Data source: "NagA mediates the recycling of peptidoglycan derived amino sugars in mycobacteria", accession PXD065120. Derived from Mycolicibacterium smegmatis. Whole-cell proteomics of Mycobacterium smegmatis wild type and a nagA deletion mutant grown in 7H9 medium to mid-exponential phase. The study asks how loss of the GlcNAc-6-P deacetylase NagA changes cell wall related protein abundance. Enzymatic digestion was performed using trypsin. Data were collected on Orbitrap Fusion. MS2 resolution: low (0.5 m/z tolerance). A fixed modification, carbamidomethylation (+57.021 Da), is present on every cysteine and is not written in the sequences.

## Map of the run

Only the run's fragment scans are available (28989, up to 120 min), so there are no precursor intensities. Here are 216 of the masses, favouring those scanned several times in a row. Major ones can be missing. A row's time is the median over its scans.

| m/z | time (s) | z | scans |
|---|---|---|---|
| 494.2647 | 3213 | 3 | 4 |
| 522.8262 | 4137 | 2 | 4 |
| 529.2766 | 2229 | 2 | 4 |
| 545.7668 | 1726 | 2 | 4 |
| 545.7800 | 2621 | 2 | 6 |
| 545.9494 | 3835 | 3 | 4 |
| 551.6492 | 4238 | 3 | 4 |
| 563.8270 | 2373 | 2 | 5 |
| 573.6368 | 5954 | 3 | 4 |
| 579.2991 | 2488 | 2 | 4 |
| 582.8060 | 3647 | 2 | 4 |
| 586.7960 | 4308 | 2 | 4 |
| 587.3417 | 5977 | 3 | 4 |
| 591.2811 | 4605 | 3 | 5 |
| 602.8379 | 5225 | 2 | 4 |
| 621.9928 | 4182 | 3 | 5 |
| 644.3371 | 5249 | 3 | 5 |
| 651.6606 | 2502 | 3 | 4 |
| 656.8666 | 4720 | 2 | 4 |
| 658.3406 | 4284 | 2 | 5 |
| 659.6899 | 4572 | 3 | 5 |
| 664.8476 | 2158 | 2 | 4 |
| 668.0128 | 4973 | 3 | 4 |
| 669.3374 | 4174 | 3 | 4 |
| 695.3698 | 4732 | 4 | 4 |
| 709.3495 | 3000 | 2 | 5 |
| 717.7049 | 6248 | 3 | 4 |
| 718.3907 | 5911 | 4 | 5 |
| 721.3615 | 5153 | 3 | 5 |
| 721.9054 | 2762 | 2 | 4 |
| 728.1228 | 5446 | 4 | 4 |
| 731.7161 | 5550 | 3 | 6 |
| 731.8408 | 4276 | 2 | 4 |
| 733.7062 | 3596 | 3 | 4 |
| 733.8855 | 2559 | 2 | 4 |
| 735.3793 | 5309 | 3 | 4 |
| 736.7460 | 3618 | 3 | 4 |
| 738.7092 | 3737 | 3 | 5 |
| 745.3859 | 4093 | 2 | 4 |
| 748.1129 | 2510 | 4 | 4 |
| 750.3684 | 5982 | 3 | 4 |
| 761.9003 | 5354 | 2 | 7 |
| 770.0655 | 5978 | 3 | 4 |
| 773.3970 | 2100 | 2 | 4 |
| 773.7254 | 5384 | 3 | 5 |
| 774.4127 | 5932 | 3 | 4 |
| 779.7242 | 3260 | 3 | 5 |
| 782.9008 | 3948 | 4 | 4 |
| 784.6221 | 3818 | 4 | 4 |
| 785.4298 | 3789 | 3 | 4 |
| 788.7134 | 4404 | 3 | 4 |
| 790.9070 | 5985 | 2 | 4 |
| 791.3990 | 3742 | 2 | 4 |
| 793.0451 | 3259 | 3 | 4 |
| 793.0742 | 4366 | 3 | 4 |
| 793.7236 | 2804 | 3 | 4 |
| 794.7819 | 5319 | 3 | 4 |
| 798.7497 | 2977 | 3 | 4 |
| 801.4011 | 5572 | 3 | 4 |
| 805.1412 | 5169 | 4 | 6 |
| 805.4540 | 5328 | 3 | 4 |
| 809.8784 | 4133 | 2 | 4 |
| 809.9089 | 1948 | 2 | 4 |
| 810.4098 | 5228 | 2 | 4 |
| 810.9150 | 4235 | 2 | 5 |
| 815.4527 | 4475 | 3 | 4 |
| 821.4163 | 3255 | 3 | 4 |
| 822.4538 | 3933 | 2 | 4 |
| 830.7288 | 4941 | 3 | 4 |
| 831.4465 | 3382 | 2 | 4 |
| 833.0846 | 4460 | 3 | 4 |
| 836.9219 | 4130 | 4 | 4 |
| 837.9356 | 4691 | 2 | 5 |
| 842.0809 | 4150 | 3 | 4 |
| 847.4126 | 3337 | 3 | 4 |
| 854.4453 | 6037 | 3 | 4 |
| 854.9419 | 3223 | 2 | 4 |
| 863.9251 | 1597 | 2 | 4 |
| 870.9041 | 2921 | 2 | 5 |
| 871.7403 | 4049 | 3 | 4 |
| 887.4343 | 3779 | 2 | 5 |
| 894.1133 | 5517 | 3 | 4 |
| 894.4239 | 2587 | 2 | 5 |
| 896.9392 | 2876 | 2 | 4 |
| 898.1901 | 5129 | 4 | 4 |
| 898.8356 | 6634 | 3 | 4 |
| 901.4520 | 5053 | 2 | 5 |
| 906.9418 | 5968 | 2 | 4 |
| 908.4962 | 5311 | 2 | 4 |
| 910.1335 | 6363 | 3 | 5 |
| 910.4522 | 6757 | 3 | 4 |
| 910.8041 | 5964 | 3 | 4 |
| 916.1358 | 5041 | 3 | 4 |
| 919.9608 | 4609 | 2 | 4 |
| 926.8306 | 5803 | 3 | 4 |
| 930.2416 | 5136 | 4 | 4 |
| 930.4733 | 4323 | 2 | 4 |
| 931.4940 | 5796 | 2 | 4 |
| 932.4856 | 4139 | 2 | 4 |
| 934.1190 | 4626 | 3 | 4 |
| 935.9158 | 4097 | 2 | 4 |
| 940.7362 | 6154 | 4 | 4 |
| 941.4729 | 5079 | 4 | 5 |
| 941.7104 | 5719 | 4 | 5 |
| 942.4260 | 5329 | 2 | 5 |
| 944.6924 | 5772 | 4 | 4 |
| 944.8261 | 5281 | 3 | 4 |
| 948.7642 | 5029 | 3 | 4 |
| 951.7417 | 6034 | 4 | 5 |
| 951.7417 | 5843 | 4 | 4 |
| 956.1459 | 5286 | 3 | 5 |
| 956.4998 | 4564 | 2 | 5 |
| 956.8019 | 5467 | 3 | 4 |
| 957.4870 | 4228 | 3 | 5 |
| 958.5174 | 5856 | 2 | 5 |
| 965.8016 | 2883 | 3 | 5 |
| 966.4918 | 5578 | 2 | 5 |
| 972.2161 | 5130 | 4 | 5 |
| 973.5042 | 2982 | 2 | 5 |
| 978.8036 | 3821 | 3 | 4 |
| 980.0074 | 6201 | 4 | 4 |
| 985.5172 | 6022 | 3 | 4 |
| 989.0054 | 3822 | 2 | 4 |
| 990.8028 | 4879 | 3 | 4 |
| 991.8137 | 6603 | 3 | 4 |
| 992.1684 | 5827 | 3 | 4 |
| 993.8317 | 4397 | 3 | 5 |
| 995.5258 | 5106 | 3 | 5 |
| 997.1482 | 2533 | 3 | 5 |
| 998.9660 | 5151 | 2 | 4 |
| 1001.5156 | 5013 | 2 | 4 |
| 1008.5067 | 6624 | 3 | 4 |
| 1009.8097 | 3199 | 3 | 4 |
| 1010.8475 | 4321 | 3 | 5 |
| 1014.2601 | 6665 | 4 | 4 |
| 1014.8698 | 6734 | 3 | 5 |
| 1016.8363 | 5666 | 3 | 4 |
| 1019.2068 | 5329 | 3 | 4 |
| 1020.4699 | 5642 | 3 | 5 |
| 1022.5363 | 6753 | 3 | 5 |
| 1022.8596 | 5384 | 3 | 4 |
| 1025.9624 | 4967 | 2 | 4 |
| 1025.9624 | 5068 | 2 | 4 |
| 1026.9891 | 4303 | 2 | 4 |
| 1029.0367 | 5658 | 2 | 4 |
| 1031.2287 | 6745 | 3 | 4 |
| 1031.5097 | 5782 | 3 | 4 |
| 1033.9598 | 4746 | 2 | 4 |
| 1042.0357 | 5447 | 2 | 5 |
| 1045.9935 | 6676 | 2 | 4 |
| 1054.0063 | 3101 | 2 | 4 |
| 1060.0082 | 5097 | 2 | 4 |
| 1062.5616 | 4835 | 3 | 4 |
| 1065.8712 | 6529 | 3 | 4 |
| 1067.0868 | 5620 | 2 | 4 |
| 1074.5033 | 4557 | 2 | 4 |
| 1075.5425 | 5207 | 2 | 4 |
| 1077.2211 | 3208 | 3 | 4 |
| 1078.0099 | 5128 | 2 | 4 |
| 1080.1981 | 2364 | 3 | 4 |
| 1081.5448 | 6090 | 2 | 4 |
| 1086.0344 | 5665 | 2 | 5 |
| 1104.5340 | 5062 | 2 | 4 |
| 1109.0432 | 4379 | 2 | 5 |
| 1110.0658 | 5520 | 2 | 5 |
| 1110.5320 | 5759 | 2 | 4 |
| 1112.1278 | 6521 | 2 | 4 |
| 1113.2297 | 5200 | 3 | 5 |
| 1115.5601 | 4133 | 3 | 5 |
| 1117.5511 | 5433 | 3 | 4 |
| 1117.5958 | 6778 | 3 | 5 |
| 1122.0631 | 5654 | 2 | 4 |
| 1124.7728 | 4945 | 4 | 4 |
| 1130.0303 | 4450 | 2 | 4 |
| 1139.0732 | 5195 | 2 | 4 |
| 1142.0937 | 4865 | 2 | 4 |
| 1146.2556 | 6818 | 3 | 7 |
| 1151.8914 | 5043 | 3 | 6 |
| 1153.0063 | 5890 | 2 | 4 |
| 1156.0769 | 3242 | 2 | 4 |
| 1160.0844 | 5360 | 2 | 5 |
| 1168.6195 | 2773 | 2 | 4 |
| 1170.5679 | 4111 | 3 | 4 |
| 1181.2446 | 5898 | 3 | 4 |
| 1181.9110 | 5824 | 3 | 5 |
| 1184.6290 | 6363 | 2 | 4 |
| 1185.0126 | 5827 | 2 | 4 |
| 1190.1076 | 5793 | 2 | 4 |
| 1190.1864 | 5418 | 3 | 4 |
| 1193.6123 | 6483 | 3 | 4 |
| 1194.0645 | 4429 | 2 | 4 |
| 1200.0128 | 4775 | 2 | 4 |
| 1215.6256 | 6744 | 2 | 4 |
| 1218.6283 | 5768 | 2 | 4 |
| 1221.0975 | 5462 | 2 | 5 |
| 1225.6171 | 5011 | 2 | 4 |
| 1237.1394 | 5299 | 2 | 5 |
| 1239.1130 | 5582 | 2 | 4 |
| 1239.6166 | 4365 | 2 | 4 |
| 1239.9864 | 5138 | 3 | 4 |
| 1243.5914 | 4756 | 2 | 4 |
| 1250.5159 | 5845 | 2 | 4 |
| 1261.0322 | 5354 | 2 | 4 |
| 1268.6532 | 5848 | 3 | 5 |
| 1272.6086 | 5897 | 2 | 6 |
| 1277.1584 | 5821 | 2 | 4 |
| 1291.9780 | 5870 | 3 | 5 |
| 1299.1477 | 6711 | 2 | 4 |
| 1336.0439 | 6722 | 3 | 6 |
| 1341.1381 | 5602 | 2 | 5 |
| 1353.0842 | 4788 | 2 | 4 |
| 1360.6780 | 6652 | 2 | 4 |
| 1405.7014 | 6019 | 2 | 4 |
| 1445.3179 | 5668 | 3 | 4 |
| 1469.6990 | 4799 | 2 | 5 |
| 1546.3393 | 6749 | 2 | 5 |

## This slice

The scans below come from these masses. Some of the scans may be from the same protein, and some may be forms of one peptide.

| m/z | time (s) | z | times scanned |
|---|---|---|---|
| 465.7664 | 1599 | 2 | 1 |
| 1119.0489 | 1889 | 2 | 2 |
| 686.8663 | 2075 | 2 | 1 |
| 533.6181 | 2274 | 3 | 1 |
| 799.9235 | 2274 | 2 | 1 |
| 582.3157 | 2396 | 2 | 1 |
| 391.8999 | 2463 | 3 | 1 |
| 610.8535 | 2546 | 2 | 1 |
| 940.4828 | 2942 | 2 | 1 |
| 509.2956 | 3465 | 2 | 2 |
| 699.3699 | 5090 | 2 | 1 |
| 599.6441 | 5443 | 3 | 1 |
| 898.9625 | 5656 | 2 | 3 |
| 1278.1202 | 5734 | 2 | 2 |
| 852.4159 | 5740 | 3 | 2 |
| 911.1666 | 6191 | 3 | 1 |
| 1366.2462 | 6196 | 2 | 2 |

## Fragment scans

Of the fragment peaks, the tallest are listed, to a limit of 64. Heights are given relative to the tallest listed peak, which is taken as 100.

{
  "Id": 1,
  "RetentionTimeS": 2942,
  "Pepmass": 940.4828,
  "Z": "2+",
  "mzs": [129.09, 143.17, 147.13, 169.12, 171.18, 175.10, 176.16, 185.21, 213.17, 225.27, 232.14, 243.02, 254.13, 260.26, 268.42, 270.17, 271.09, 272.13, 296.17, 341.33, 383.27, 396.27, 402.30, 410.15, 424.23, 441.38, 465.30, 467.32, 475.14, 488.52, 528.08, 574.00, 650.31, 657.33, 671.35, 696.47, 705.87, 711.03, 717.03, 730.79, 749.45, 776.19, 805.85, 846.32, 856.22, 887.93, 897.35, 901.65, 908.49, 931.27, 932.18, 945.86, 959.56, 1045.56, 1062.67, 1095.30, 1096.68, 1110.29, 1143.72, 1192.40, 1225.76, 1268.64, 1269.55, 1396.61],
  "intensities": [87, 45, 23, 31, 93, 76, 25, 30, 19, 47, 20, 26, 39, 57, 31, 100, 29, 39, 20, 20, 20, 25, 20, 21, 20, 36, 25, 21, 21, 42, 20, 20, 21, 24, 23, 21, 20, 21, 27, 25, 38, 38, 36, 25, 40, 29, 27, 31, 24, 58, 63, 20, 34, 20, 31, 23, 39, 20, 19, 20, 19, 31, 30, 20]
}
Fragment annotation: 147.13 y1; 260.26 y2; 1096.68 y10; 1268.64 y12; 1396.61 y14; 749.45 y15(2+); 805.85 y16(2+); 171.18 b2; 270.17 b3; 383.27 b4; 574.00 b12(2+); 129.09 y1-18; 467.32 b5-17; 143.17 a2; 931.27 precursor-18(2+); 1269.55 y12 isotope
Sequences that fit:
  AVVLTGAGDKSFCAGADLK [0.99]
From: Probable enoyl-CoA hydratase EchA17 (MSMEI_5063, I7G713)

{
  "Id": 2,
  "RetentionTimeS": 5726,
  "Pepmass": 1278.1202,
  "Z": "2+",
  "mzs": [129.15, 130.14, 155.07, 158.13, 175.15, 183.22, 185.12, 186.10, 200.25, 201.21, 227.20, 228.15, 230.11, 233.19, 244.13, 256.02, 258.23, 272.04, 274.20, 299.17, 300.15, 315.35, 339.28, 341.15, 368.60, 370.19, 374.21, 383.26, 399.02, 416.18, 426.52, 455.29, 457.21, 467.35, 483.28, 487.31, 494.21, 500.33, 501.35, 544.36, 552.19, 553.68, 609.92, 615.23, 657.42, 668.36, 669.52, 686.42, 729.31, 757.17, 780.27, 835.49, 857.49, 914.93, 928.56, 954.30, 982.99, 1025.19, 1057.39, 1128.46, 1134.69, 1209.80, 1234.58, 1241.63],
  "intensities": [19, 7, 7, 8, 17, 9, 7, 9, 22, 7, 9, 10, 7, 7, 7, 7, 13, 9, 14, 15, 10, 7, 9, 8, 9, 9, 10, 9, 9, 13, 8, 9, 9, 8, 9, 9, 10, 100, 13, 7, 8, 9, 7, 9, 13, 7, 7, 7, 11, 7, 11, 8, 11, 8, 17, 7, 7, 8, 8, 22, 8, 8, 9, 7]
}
Fragment annotation: 175.15 y1; 274.20 y2; 615.23 y5; 729.31 y6; 857.49 y7; 928.56 y8; 1057.39 y9; 1241.63 y11; 186.10 b2; 299.17 b3; 686.42 b7; 668.36 b7-18; 954.30 b10-18; 483.28 b5-17 or y4-17; 500.33 y4 or b5; 1128.46 y10 or b12
Sequences that fit:
  NAINSSVSQAVGDALAEAQNDPEVR [0.99]
From: Probable enoyl-CoA hydratase EchA17 (MSMEI_5063, I7G713)

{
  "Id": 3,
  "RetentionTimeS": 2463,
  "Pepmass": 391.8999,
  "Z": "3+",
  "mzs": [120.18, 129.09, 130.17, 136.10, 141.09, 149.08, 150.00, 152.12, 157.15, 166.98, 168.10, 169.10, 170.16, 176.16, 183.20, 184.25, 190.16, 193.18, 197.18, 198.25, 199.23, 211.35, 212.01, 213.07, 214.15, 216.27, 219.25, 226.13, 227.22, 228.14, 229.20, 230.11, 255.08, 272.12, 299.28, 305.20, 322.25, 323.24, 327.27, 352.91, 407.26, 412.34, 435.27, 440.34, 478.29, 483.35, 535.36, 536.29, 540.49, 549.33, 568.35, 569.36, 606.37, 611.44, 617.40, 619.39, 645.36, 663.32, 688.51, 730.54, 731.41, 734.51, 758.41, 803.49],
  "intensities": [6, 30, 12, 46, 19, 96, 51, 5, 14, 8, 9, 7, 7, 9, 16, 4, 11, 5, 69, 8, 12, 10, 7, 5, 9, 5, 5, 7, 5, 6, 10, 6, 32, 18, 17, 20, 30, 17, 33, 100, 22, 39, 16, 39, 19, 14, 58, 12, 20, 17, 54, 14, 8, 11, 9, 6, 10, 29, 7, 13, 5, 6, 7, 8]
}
Fragment annotation: 322.25 y2; 211.35 y3(2+); 478.29 y4; 535.36 y5; 606.37 y6; 663.32 y7; 734.51 y8; 214.15 b2; 327.27 b3; 440.34 b4; 568.35 b6; 157.15 y1-18; 305.20 y2-17; 197.18 b2-17; 129.09 a1; 299.28 a3; 412.34 a4; 483.35 a5; 120.18 immonium F; 536.29 y5 isotope; 569.36 b6 isotope
Sequences that fit:
  RGLIAGAGGVFR [0.99]
From: Probable enoyl-CoA hydratase EchA17 (MSMEI_5063, I7G713)

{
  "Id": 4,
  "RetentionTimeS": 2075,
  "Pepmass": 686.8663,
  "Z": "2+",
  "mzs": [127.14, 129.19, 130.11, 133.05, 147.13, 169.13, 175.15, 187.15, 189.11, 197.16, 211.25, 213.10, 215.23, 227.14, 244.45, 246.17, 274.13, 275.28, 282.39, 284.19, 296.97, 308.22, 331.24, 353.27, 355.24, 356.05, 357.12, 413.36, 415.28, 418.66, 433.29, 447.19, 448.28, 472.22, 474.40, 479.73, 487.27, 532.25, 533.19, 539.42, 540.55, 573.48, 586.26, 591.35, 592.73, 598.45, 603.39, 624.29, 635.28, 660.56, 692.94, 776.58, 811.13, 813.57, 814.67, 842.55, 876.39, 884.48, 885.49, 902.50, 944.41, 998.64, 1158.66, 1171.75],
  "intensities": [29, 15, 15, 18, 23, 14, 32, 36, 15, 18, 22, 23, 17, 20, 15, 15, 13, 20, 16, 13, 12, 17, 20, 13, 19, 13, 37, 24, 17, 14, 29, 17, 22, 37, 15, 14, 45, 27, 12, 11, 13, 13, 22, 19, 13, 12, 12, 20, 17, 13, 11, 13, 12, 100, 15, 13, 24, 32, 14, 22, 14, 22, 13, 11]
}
Fragment annotation: 147.13 y1; 433.29 y4; 603.39 y6; 813.57 y8; 884.48 y9; 998.64 y10; 1158.66 y11; 215.23 b2; 129.19 y1-18; 415.28 y4-18; 197.16 b2-18; 357.12 b3-18; 472.22 b4-17; 187.15 a2; 532.25 y5 or a5; 814.67 y8 isotope; 885.49 y9 isotope
Sequences that fit:
  ITCNAPLAVQASK [0.99]
From: Probable enoyl-CoA hydratase EchA17 (MSMEI_5063, I7G713)

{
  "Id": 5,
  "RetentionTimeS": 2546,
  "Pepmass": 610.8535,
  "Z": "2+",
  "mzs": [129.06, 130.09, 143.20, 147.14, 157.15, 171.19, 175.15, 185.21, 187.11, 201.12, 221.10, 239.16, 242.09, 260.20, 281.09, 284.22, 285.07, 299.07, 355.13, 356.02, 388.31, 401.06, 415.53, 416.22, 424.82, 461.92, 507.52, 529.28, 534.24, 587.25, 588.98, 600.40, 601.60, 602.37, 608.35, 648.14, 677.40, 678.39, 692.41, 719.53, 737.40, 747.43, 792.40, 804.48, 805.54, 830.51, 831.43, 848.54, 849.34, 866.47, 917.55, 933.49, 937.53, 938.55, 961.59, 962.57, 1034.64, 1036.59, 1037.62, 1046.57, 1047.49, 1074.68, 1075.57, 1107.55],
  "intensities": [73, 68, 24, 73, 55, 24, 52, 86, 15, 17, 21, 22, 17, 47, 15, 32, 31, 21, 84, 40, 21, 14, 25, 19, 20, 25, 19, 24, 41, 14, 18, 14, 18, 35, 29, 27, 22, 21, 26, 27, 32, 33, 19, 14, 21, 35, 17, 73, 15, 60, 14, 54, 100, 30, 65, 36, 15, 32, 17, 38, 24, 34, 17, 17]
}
Fragment annotation: 147.14 y1; 260.20 y2; 747.43 b6; 848.54 b7; 961.59 b8; 1074.68 b9; 830.51 b7-18; 849.34 b7 isotope; 962.57 b8 isotope; 1075.57 b9 isotope
Sequences that fit:
  TNREFVTLLK [0.99]
From: Probable enoyl-CoA hydratase EchA17 (MSMEI_5063, I7G713)

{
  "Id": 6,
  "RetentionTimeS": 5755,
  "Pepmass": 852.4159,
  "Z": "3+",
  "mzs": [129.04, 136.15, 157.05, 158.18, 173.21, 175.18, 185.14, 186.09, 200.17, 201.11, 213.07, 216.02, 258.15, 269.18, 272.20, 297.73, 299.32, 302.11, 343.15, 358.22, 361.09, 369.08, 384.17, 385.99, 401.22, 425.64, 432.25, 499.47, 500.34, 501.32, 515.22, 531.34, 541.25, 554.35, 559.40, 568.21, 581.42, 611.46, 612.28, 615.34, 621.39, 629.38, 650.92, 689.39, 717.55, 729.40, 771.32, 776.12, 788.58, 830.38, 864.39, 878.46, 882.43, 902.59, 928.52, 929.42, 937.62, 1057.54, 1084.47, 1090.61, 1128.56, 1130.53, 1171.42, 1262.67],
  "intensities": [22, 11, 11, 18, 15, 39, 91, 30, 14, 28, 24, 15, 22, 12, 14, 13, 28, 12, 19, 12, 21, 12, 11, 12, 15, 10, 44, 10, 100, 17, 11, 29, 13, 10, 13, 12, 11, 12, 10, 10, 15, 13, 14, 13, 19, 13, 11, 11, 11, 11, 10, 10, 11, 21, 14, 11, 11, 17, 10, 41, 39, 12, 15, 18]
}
The same neutral mass as scan 2, in a different charge state and at about the same time. Recurring here: scan 2's b3, y1, y5, y6, y8 and y9.
Fragment annotation: 175.18 y1; 615.34 y5; 729.40 y6; 928.52 y8; 1057.54 y9; 1128.56 y10; 621.39 y11(2+); 299.32 b3; 158.18 a2 or y1-17; 500.34 y4 or b5
Sequences that fit:
  NAINSSVSQAVGDALAEAQNDPEVR [0.90]
From: Probable enoyl-CoA hydratase EchA17 (MSMEI_5063, I7G713)

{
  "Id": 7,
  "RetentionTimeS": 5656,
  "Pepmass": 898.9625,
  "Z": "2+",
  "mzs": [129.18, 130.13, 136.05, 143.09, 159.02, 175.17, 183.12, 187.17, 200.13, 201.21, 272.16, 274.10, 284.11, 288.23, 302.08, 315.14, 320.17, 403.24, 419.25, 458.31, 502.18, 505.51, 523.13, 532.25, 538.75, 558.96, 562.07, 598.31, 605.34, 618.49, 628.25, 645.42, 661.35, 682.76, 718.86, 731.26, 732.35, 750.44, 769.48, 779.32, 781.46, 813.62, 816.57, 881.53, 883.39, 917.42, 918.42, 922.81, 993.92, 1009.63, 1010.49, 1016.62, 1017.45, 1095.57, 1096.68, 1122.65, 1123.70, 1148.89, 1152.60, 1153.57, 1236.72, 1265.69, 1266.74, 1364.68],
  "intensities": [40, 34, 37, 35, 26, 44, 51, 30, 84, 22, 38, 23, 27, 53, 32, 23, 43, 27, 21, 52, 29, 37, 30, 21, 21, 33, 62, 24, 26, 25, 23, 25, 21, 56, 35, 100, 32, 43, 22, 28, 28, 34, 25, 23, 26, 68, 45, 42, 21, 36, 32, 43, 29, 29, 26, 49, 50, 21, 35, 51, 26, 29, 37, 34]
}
Fragment annotation: 175.17 y1; 661.35 y6; 1095.57 y10; 1152.60 y11; 1265.69 y12; 143.09 b2; 272.16 b3; 419.25 b4; 532.25 b5; 645.42 b6; 315.14 y3-18; 136.05 immonium Y
Sequences that fit:
  AAEFILGYTIGNDVSAR [0.90]
From: 5-carboxymethyl-2-hydroxymuconate delta-isomerase (MSMEG_2382, A0QUY6)

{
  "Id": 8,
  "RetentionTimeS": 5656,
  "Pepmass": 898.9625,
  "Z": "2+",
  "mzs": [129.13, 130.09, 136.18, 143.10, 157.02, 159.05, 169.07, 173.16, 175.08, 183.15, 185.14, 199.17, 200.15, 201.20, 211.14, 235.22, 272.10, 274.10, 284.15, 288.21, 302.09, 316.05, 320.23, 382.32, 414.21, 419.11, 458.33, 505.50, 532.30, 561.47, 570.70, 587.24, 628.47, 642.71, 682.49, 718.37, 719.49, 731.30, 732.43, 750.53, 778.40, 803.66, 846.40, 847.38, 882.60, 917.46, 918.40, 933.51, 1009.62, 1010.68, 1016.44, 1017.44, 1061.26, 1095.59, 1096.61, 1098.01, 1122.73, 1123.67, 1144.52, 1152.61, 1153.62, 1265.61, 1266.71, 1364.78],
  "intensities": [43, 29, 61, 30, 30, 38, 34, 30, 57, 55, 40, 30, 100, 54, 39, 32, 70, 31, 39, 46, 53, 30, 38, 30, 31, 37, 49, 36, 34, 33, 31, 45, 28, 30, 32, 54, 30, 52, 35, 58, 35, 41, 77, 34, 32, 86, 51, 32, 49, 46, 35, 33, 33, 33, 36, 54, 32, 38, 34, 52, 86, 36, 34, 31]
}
The same precursor as scan 7 and at about the same time. The peaks in common include that scan's b2, b3, b4, b5, y1, y10, y11 and y12.
Fragment annotation: 175.08 y1; 718.37 y7; 1095.59 y10; 1152.61 y11; 1265.61 y12; 143.10 b2; 272.10 b3; 419.11 b4; 532.30 b5; 157.02 y1-18; 316.05 y3-17; 628.47 b6-17; 136.18 immonium Y; 719.49 y7 isotope; 1266.71 y12 isotope
Sequences that fit:
  AAEFILGYTIGNDVSAR [0.99]
From: 5-carboxymethyl-2-hydroxymuconate delta-isomerase (MSMEG_2382, A0QUY6)

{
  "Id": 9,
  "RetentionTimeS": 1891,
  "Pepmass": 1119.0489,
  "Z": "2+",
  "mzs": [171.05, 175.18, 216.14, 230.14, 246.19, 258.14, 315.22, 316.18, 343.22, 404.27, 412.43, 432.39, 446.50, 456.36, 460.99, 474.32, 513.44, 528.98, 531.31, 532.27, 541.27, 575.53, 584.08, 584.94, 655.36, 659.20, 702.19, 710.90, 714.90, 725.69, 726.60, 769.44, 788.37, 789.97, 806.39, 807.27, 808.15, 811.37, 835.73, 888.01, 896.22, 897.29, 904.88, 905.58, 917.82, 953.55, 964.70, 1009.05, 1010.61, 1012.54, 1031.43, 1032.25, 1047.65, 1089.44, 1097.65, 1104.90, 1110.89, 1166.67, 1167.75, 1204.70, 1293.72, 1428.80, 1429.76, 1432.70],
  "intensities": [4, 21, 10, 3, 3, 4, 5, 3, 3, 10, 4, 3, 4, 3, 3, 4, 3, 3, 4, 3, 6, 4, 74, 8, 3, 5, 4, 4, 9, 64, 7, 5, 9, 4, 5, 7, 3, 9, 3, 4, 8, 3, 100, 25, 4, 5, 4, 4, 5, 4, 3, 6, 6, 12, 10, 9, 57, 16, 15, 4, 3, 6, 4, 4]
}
Fragment annotation: 175.18 y1; 246.19 y2; 404.27 y4; 541.27 y5; 1166.67 y10; 584.08 y10(2+); 725.69 y13(2+); 789.97 y14(2+); 904.88 y16(2+); 216.14 b3; 315.22 b4; 531.31 b6; 659.20 b7; 788.37 b8; 1432.70 y13-17; 1110.89 precursor-17(2+)
Sequences that fit:
  SGAVDTQEPADLREQVHSAAR [0.99]
From: Gamma-glutamyl phosphate reductase (proA, A0R115)

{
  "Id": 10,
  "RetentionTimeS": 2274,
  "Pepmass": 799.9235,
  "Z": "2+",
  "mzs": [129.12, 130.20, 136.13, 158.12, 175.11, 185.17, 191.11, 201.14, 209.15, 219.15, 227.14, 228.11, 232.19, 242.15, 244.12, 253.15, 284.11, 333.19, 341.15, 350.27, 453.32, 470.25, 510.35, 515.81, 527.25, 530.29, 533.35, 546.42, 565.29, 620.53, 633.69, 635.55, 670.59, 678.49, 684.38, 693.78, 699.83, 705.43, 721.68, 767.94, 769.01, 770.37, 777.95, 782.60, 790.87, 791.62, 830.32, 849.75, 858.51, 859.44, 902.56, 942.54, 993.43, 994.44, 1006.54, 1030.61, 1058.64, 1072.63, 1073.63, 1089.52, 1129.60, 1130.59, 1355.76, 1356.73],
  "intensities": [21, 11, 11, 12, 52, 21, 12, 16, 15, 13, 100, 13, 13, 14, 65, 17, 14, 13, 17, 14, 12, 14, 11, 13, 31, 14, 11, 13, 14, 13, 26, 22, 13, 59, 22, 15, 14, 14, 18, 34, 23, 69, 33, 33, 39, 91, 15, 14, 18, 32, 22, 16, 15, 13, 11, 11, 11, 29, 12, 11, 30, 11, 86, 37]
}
Fragment annotation: 175.11 y1; 232.19 y2; 333.19 y3; 470.25 y4; 902.56 y8; 1072.63 y10; 1355.76 y13; 678.49 y13(2+); 244.12 b2; 341.15 b3; 527.25 b5; 1058.64 b10; 1129.60 b11; 565.29 b11(2+); 684.38 b13(2+); 158.12 y1-17; 453.32 y4-17; 227.14 b2-17; 510.35 b5-17; 1030.61 a10; 790.87 precursor-18(2+); 1073.63 y10 isotope; 1130.59 b11 isotope; 1356.73 y13 isotope
Sequences that fit:
  SRPGEGILTFAHTGR [0.99]
From: MaoC-like dehydratase (MSMEI_4597, I7FQM4)

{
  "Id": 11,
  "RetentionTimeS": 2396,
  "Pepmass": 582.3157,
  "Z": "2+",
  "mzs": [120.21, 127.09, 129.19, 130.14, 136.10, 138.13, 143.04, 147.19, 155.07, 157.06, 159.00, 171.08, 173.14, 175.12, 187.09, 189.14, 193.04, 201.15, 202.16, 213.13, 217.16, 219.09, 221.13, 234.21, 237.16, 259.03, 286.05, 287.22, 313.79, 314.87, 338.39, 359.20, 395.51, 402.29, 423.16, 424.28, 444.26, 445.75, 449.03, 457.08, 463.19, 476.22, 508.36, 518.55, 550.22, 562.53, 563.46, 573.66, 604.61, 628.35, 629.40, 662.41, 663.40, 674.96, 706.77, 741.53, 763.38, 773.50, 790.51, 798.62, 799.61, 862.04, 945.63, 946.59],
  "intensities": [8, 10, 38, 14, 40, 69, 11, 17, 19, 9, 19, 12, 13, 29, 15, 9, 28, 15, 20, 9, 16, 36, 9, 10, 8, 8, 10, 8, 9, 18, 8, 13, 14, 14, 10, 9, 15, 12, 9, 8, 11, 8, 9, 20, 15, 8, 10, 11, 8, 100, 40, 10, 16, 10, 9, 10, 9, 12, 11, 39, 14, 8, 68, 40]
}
Fragment annotation: 175.12 y1; 402.29 y3; 628.35 y5; 314.87 y5(2+); 741.53 y6; 798.62 y7; 945.63 y8; 219.09 b2; 423.16 b4; 201.15 b2-18; 120.21 immonium F; 629.40 y5 isotope; 799.61 y7 isotope; 946.59 y8 isotope
Sequences that fit:
  AM(ox)FGLPEVKR [0.99]
From: Probable enoyl-CoA hydratase EchA17 (MSMEI_5063, I7G713)

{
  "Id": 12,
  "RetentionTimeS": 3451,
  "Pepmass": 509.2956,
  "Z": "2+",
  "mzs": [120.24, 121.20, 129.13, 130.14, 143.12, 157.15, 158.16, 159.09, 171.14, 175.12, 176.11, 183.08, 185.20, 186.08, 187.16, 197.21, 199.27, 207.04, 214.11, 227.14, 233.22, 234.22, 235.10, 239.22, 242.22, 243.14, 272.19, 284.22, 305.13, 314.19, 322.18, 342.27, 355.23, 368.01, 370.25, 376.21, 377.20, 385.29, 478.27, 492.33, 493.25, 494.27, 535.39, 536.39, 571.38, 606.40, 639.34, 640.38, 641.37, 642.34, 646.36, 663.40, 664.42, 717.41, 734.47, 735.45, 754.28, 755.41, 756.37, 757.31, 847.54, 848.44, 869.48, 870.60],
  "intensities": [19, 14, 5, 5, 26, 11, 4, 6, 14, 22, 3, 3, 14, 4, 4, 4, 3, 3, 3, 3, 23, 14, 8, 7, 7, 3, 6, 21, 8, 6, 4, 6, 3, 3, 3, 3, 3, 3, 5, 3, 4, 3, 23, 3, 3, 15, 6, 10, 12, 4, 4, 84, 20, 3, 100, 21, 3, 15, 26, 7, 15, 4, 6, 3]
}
Relative to scan 3, this peptide measures about 156.10 Da lighter. Recurring here: that scan's y2, y4, y5, y6, y7 and y8. Moved by the same mass: scan 3's b3 to 171.14 (b2 here), b4 to 284.22 (b3 here).
Fragment annotation: 175.12 y1; 322.18 y2; 478.27 y4; 535.39 y5; 606.40 y6; 663.40 y7; 734.47 y8; 847.54 y9; 171.14 b2; 284.22 b3; 355.23 b4; 157.15 y1-18; 305.13 y2-17; 646.36 y7-17; 717.41 y8-17; 143.12 a2; 120.24 immonium F; 536.39 y5 isotope; 664.42 y7 isotope; 735.45 y8 isotope; 848.44 y9 isotope
Sequences that fit:
  GLIAGAGGVFR [0.99]
From: Probable enoyl-CoA hydratase EchA17 (MSMEI_5063, I7G713)

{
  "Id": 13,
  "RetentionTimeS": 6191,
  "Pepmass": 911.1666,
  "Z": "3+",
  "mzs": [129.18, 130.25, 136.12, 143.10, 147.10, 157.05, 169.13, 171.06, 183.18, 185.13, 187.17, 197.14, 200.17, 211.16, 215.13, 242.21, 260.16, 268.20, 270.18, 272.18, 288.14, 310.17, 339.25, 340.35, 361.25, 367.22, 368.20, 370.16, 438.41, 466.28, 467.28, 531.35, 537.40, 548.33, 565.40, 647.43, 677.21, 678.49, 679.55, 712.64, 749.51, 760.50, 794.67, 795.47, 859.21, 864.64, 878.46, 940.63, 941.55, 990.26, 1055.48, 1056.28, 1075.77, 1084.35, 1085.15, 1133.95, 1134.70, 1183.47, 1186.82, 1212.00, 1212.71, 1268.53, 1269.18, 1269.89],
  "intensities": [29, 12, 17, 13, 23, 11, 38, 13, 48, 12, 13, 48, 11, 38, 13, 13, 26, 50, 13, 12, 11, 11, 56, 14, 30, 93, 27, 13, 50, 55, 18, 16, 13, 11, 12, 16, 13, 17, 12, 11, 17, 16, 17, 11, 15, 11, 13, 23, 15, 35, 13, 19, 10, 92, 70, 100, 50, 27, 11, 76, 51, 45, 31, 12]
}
Fragment annotation: 147.10 y1; 260.16 y2; 361.25 y3; 531.35 y5; 678.49 y6; 749.51 y7; 794.67 y15(2+); 859.21 y16(2+); 940.63 y17(2+); 990.26 y18(2+); 1055.48 y19(2+); 1084.35 y20(2+); 1133.95 y21(2+); 1212.00 y23(2+); 1268.53 y24(2+); 878.46 y25(3+); 197.14 b2; 310.17 b3; 367.22 b4; 466.28 b5; 565.40 b6; 129.18 y1-18; 242.21 y2-18; 169.13 a2; 537.40 a6; 136.12 immonium Y; 368.20 b4 isotope; 467.28 b5 isotope
Sequences that fit:
  VPLGVVGMVYEGRPNVTVDAFGLTLK [0.99]
From: Gamma-glutamyl phosphate reductase (proA, A0R115)

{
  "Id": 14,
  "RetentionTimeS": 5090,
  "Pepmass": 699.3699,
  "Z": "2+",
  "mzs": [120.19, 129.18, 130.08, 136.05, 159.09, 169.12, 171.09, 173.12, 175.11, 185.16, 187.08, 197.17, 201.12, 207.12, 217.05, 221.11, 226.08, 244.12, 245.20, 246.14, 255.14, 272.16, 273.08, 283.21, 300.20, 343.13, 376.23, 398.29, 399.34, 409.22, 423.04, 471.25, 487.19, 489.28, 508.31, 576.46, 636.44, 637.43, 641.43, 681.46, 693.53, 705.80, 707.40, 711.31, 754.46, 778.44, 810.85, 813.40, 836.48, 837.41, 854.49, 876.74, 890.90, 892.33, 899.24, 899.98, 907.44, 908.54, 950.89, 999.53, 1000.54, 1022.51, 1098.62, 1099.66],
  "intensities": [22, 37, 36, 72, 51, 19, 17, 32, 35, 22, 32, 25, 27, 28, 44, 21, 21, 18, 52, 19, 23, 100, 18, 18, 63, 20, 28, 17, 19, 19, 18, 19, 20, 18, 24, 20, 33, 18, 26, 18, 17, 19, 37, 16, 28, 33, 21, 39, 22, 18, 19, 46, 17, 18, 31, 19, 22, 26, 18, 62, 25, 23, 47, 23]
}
Fragment annotation: 187.08 y2; 343.13 y3; 641.43 y6; 813.40 y8; 999.53 y9; 1098.62 y10; 300.20 b2; 399.34 b3; 169.12 y2-18; 272.16 a2; 1000.54 y9 isotope; 1099.66 y10 isotope
Sequences that fit:
  WIVWGDGQIRPA [0.99]
From: Gamma-glutamyl phosphate reductase (proA, A0R115)

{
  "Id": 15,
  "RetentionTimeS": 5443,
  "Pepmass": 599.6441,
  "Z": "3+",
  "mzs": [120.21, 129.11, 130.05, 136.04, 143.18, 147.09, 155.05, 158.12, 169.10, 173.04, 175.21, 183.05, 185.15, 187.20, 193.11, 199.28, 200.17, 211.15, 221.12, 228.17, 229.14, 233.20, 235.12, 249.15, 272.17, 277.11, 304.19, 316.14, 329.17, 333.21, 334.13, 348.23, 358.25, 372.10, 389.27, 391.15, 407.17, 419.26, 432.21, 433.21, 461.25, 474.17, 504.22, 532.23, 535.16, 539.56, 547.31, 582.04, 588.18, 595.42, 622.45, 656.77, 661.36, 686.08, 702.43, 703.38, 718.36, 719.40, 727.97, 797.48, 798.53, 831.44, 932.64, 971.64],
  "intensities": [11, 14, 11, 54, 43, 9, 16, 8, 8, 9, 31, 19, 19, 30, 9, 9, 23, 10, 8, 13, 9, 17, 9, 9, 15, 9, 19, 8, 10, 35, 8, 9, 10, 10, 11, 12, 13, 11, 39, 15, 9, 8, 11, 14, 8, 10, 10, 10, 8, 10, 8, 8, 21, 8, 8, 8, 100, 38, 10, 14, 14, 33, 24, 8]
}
The same neutral mass as scan 7, at another charge, but 4 min earlier. The peaks in common include scan 7's b2, b3, b4, b5, y1 and y6.
Fragment annotation: 175.21 y1; 333.21 y3; 432.21 y4; 547.31 y5; 661.36 y6; 718.36 y7; 831.44 y8; 932.64 y9; 143.18 b2; 272.17 b3; 419.26 b4; 532.23 b5; 702.43 b7; 158.12 y1-17; 228.17 y2-18; 316.14 y3-17; 120.21 immonium F; 136.04 immonium Y; 719.40 y7 isotope
Sequences that fit:
  AAEFILGYTIGNDVSAR [0.99]
From: 5-carboxymethyl-2-hydroxymuconate delta-isomerase (MSMEG_2382, A0QUY6)

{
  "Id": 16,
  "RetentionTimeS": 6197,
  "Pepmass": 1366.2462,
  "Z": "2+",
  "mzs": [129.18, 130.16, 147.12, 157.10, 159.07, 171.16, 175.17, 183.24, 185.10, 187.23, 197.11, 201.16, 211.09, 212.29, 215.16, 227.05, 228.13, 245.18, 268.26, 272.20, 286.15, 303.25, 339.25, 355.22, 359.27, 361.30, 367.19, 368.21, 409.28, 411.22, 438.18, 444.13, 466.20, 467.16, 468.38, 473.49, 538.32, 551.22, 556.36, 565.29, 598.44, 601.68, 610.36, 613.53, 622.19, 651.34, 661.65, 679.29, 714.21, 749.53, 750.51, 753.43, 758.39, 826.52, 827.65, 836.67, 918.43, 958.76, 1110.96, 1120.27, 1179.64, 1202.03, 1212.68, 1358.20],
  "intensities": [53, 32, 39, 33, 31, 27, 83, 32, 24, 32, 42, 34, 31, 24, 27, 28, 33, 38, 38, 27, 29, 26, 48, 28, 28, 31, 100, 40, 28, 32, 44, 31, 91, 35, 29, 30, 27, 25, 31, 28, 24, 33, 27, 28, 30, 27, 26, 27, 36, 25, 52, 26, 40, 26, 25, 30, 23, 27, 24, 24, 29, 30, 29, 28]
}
The same neutral mass as scan 13, in a different charge state and at about the same time. Shared peaks include scan 13's b2, b4, b5, b6, y1, y3 and y7.
Fragment annotation: 147.12 y1; 361.30 y3; 749.53 y7; 197.11 b2; 367.19 b4; 466.20 b5; 565.29 b6; 622.19 b7; 753.43 b8; 129.18 y1-18; 467.16 b5 isotope
Sequences that fit:
  VPLGVVGMVYEGRPNVTVDAFGLTLK [0.90]
From: Gamma-glutamyl phosphate reductase (proA, A0R115)

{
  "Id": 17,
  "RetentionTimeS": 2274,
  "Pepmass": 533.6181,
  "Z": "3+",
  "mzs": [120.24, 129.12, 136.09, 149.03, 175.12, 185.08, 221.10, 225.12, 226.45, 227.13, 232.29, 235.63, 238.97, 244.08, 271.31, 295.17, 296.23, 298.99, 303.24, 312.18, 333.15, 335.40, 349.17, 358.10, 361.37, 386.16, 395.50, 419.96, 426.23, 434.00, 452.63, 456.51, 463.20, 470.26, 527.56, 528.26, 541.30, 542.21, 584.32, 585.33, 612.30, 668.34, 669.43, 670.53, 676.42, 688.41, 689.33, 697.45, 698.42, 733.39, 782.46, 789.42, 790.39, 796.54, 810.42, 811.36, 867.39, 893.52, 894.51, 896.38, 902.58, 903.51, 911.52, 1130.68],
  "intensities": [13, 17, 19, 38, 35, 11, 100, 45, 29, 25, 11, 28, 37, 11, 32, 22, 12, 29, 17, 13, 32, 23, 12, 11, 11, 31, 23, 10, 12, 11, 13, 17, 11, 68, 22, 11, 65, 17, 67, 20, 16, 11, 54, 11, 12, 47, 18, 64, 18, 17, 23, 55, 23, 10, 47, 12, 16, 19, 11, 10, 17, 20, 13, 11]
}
Same neutral mass as scan 10, in a different charge state and at about the same time. Shared peaks include that scan's b2, y1, y2, y3, y4 and y8.
Fragment annotation: 175.12 y1; 232.29 y2; 333.15 y3; 470.26 y4; 235.63 y4(2+); 541.30 y5; 271.31 y5(2+); 688.41 y6; 789.42 y7; 902.58 y8; 244.08 b2; 584.32 b6; 697.45 b7; 349.17 b7(2+); 810.42 b8; 911.52 b9; 456.51 b9(2+); 227.13 b2-17; 893.52 b9-18; 120.24 immonium F; 542.21 y5 isotope; 585.33 b6 isotope; 689.33 y6 isotope; 698.42 b7 isotope; 790.39 y7 isotope; 811.36 b8 isotope; 894.51 b9-18 isotope
Sequences that fit:
  SRPGEGILTFAHTGR [0.99]
From: MaoC-like dehydratase (MSMEI_4597, I7FQM4)

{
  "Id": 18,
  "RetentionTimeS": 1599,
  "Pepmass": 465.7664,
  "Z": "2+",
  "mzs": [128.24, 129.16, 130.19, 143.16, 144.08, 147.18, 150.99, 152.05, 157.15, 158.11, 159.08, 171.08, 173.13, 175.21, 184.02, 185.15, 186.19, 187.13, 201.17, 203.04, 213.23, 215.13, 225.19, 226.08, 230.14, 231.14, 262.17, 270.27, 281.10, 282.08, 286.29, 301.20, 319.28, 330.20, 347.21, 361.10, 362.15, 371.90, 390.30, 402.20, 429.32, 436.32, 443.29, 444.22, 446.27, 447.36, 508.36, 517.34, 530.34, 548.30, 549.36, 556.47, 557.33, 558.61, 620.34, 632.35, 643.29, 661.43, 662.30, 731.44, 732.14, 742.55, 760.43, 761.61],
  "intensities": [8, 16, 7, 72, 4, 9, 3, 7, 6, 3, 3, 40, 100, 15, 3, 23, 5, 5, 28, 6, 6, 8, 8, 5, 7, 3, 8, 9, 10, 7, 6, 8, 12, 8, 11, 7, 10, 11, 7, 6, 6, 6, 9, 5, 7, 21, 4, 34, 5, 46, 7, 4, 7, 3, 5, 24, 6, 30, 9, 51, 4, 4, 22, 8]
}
Against scan 1, the neutral mass is about 949.43 Da lighter. Recurring here: that scan's b2, b3 and y1. Moved by the same mass: that scan's y12 to 319.28 (y3 here), y14 to 447.36 (y5 here).
Fragment annotation: 147.18 y1; 262.17 y2; 319.28 y3; 390.30 y4; 447.36 y5; 548.30 y6; 661.43 y7; 760.43 y8; 171.08 b2; 270.27 b3; 129.16 y1-18; 301.20 y3-18; 429.32 y5-18; 530.34 y6-18; 742.55 y8-18; 371.90 y8-18(2+); 143.16 a2; 549.36 y6 isotope; 662.30 y7 isotope; 761.61 y8 isotope
Sequences that fit:
  AVVLTGAGDK [0.99]
From: Probable enoyl-CoA hydratase EchA17 (MSMEI_5063, I7G713)

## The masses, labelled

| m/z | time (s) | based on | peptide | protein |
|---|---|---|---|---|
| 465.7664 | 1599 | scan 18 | AVVLTGAGDK | Probable enoyl-CoA hydratase EchA17 (I7G713) |
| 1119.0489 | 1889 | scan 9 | SGAVDTQEPADLREQVHSAAR | proA |
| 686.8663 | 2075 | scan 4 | ITCNAPLAVQASK | Probable enoyl-CoA hydratase EchA17 (I7G713) |
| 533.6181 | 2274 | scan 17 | SRPGEGILTFAHTGR | MaoC-like dehydratase (I7FQM4) |
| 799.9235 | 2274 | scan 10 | SRPGEGILTFAHTGR | MaoC-like dehydratase (I7FQM4) |
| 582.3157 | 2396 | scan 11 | AM(ox)FGLPEVKR | Probable enoyl-CoA hydratase EchA17 (I7G713) |
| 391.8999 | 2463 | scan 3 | RGLIAGAGGVFR | Probable enoyl-CoA hydratase EchA17 (I7G713) |
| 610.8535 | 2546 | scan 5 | TNREFVTLLK | Probable enoyl-CoA hydratase EchA17 (I7G713) |
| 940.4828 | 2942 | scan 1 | AVVLTGAGDKSFCAGADLK | Probable enoyl-CoA hydratase EchA17 (I7G713) |
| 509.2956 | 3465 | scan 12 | GLIAGAGGVFR | Probable enoyl-CoA hydratase EchA17 (I7G713) |
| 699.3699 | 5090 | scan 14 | WIVWGDGQIRPA | proA |
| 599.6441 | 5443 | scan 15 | AAEFILGYTIGNDVSAR | 5-carboxymethyl-2-hydroxymuconate delta-isomerase (A0QUY6) |
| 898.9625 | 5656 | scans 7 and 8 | AAEFILGYTIGNDVSAR | 5-carboxymethyl-2-hydroxymuconate delta-isomerase (A0QUY6) |
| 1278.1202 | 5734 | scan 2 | NAINSSVSQAVGDALAEAQNDPEVR | Probable enoyl-CoA hydratase EchA17 (I7G713) |
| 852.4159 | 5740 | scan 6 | NAINSSVSQAVGDALAEAQNDPEVR | Probable enoyl-CoA hydratase EchA17 (I7G713) |
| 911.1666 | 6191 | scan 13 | VPLGVVGMVYEGRPNVTVDAFGLTLK | proA |
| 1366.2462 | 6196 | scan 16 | VPLGVVGMVYEGRPNVTVDAFGLTLK | proA |

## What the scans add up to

- Scans 1, 2, 3, 4, 5, 6, 11, 12 and 18: 8 peptides of Probable enoyl-CoA hydratase EchA17 (MSMEI_5063, I7G713). These scans cover residues 43-86, 144-164, 215-227 and 248-257 of its 279 residues.
- Scans 9, 13, 14 and 16: 3 peptides of Gamma-glutamyl phosphate reductase (proA, A0R115). These scans cover residues 9-29, 132-157 and 413-424 of its 424 residues.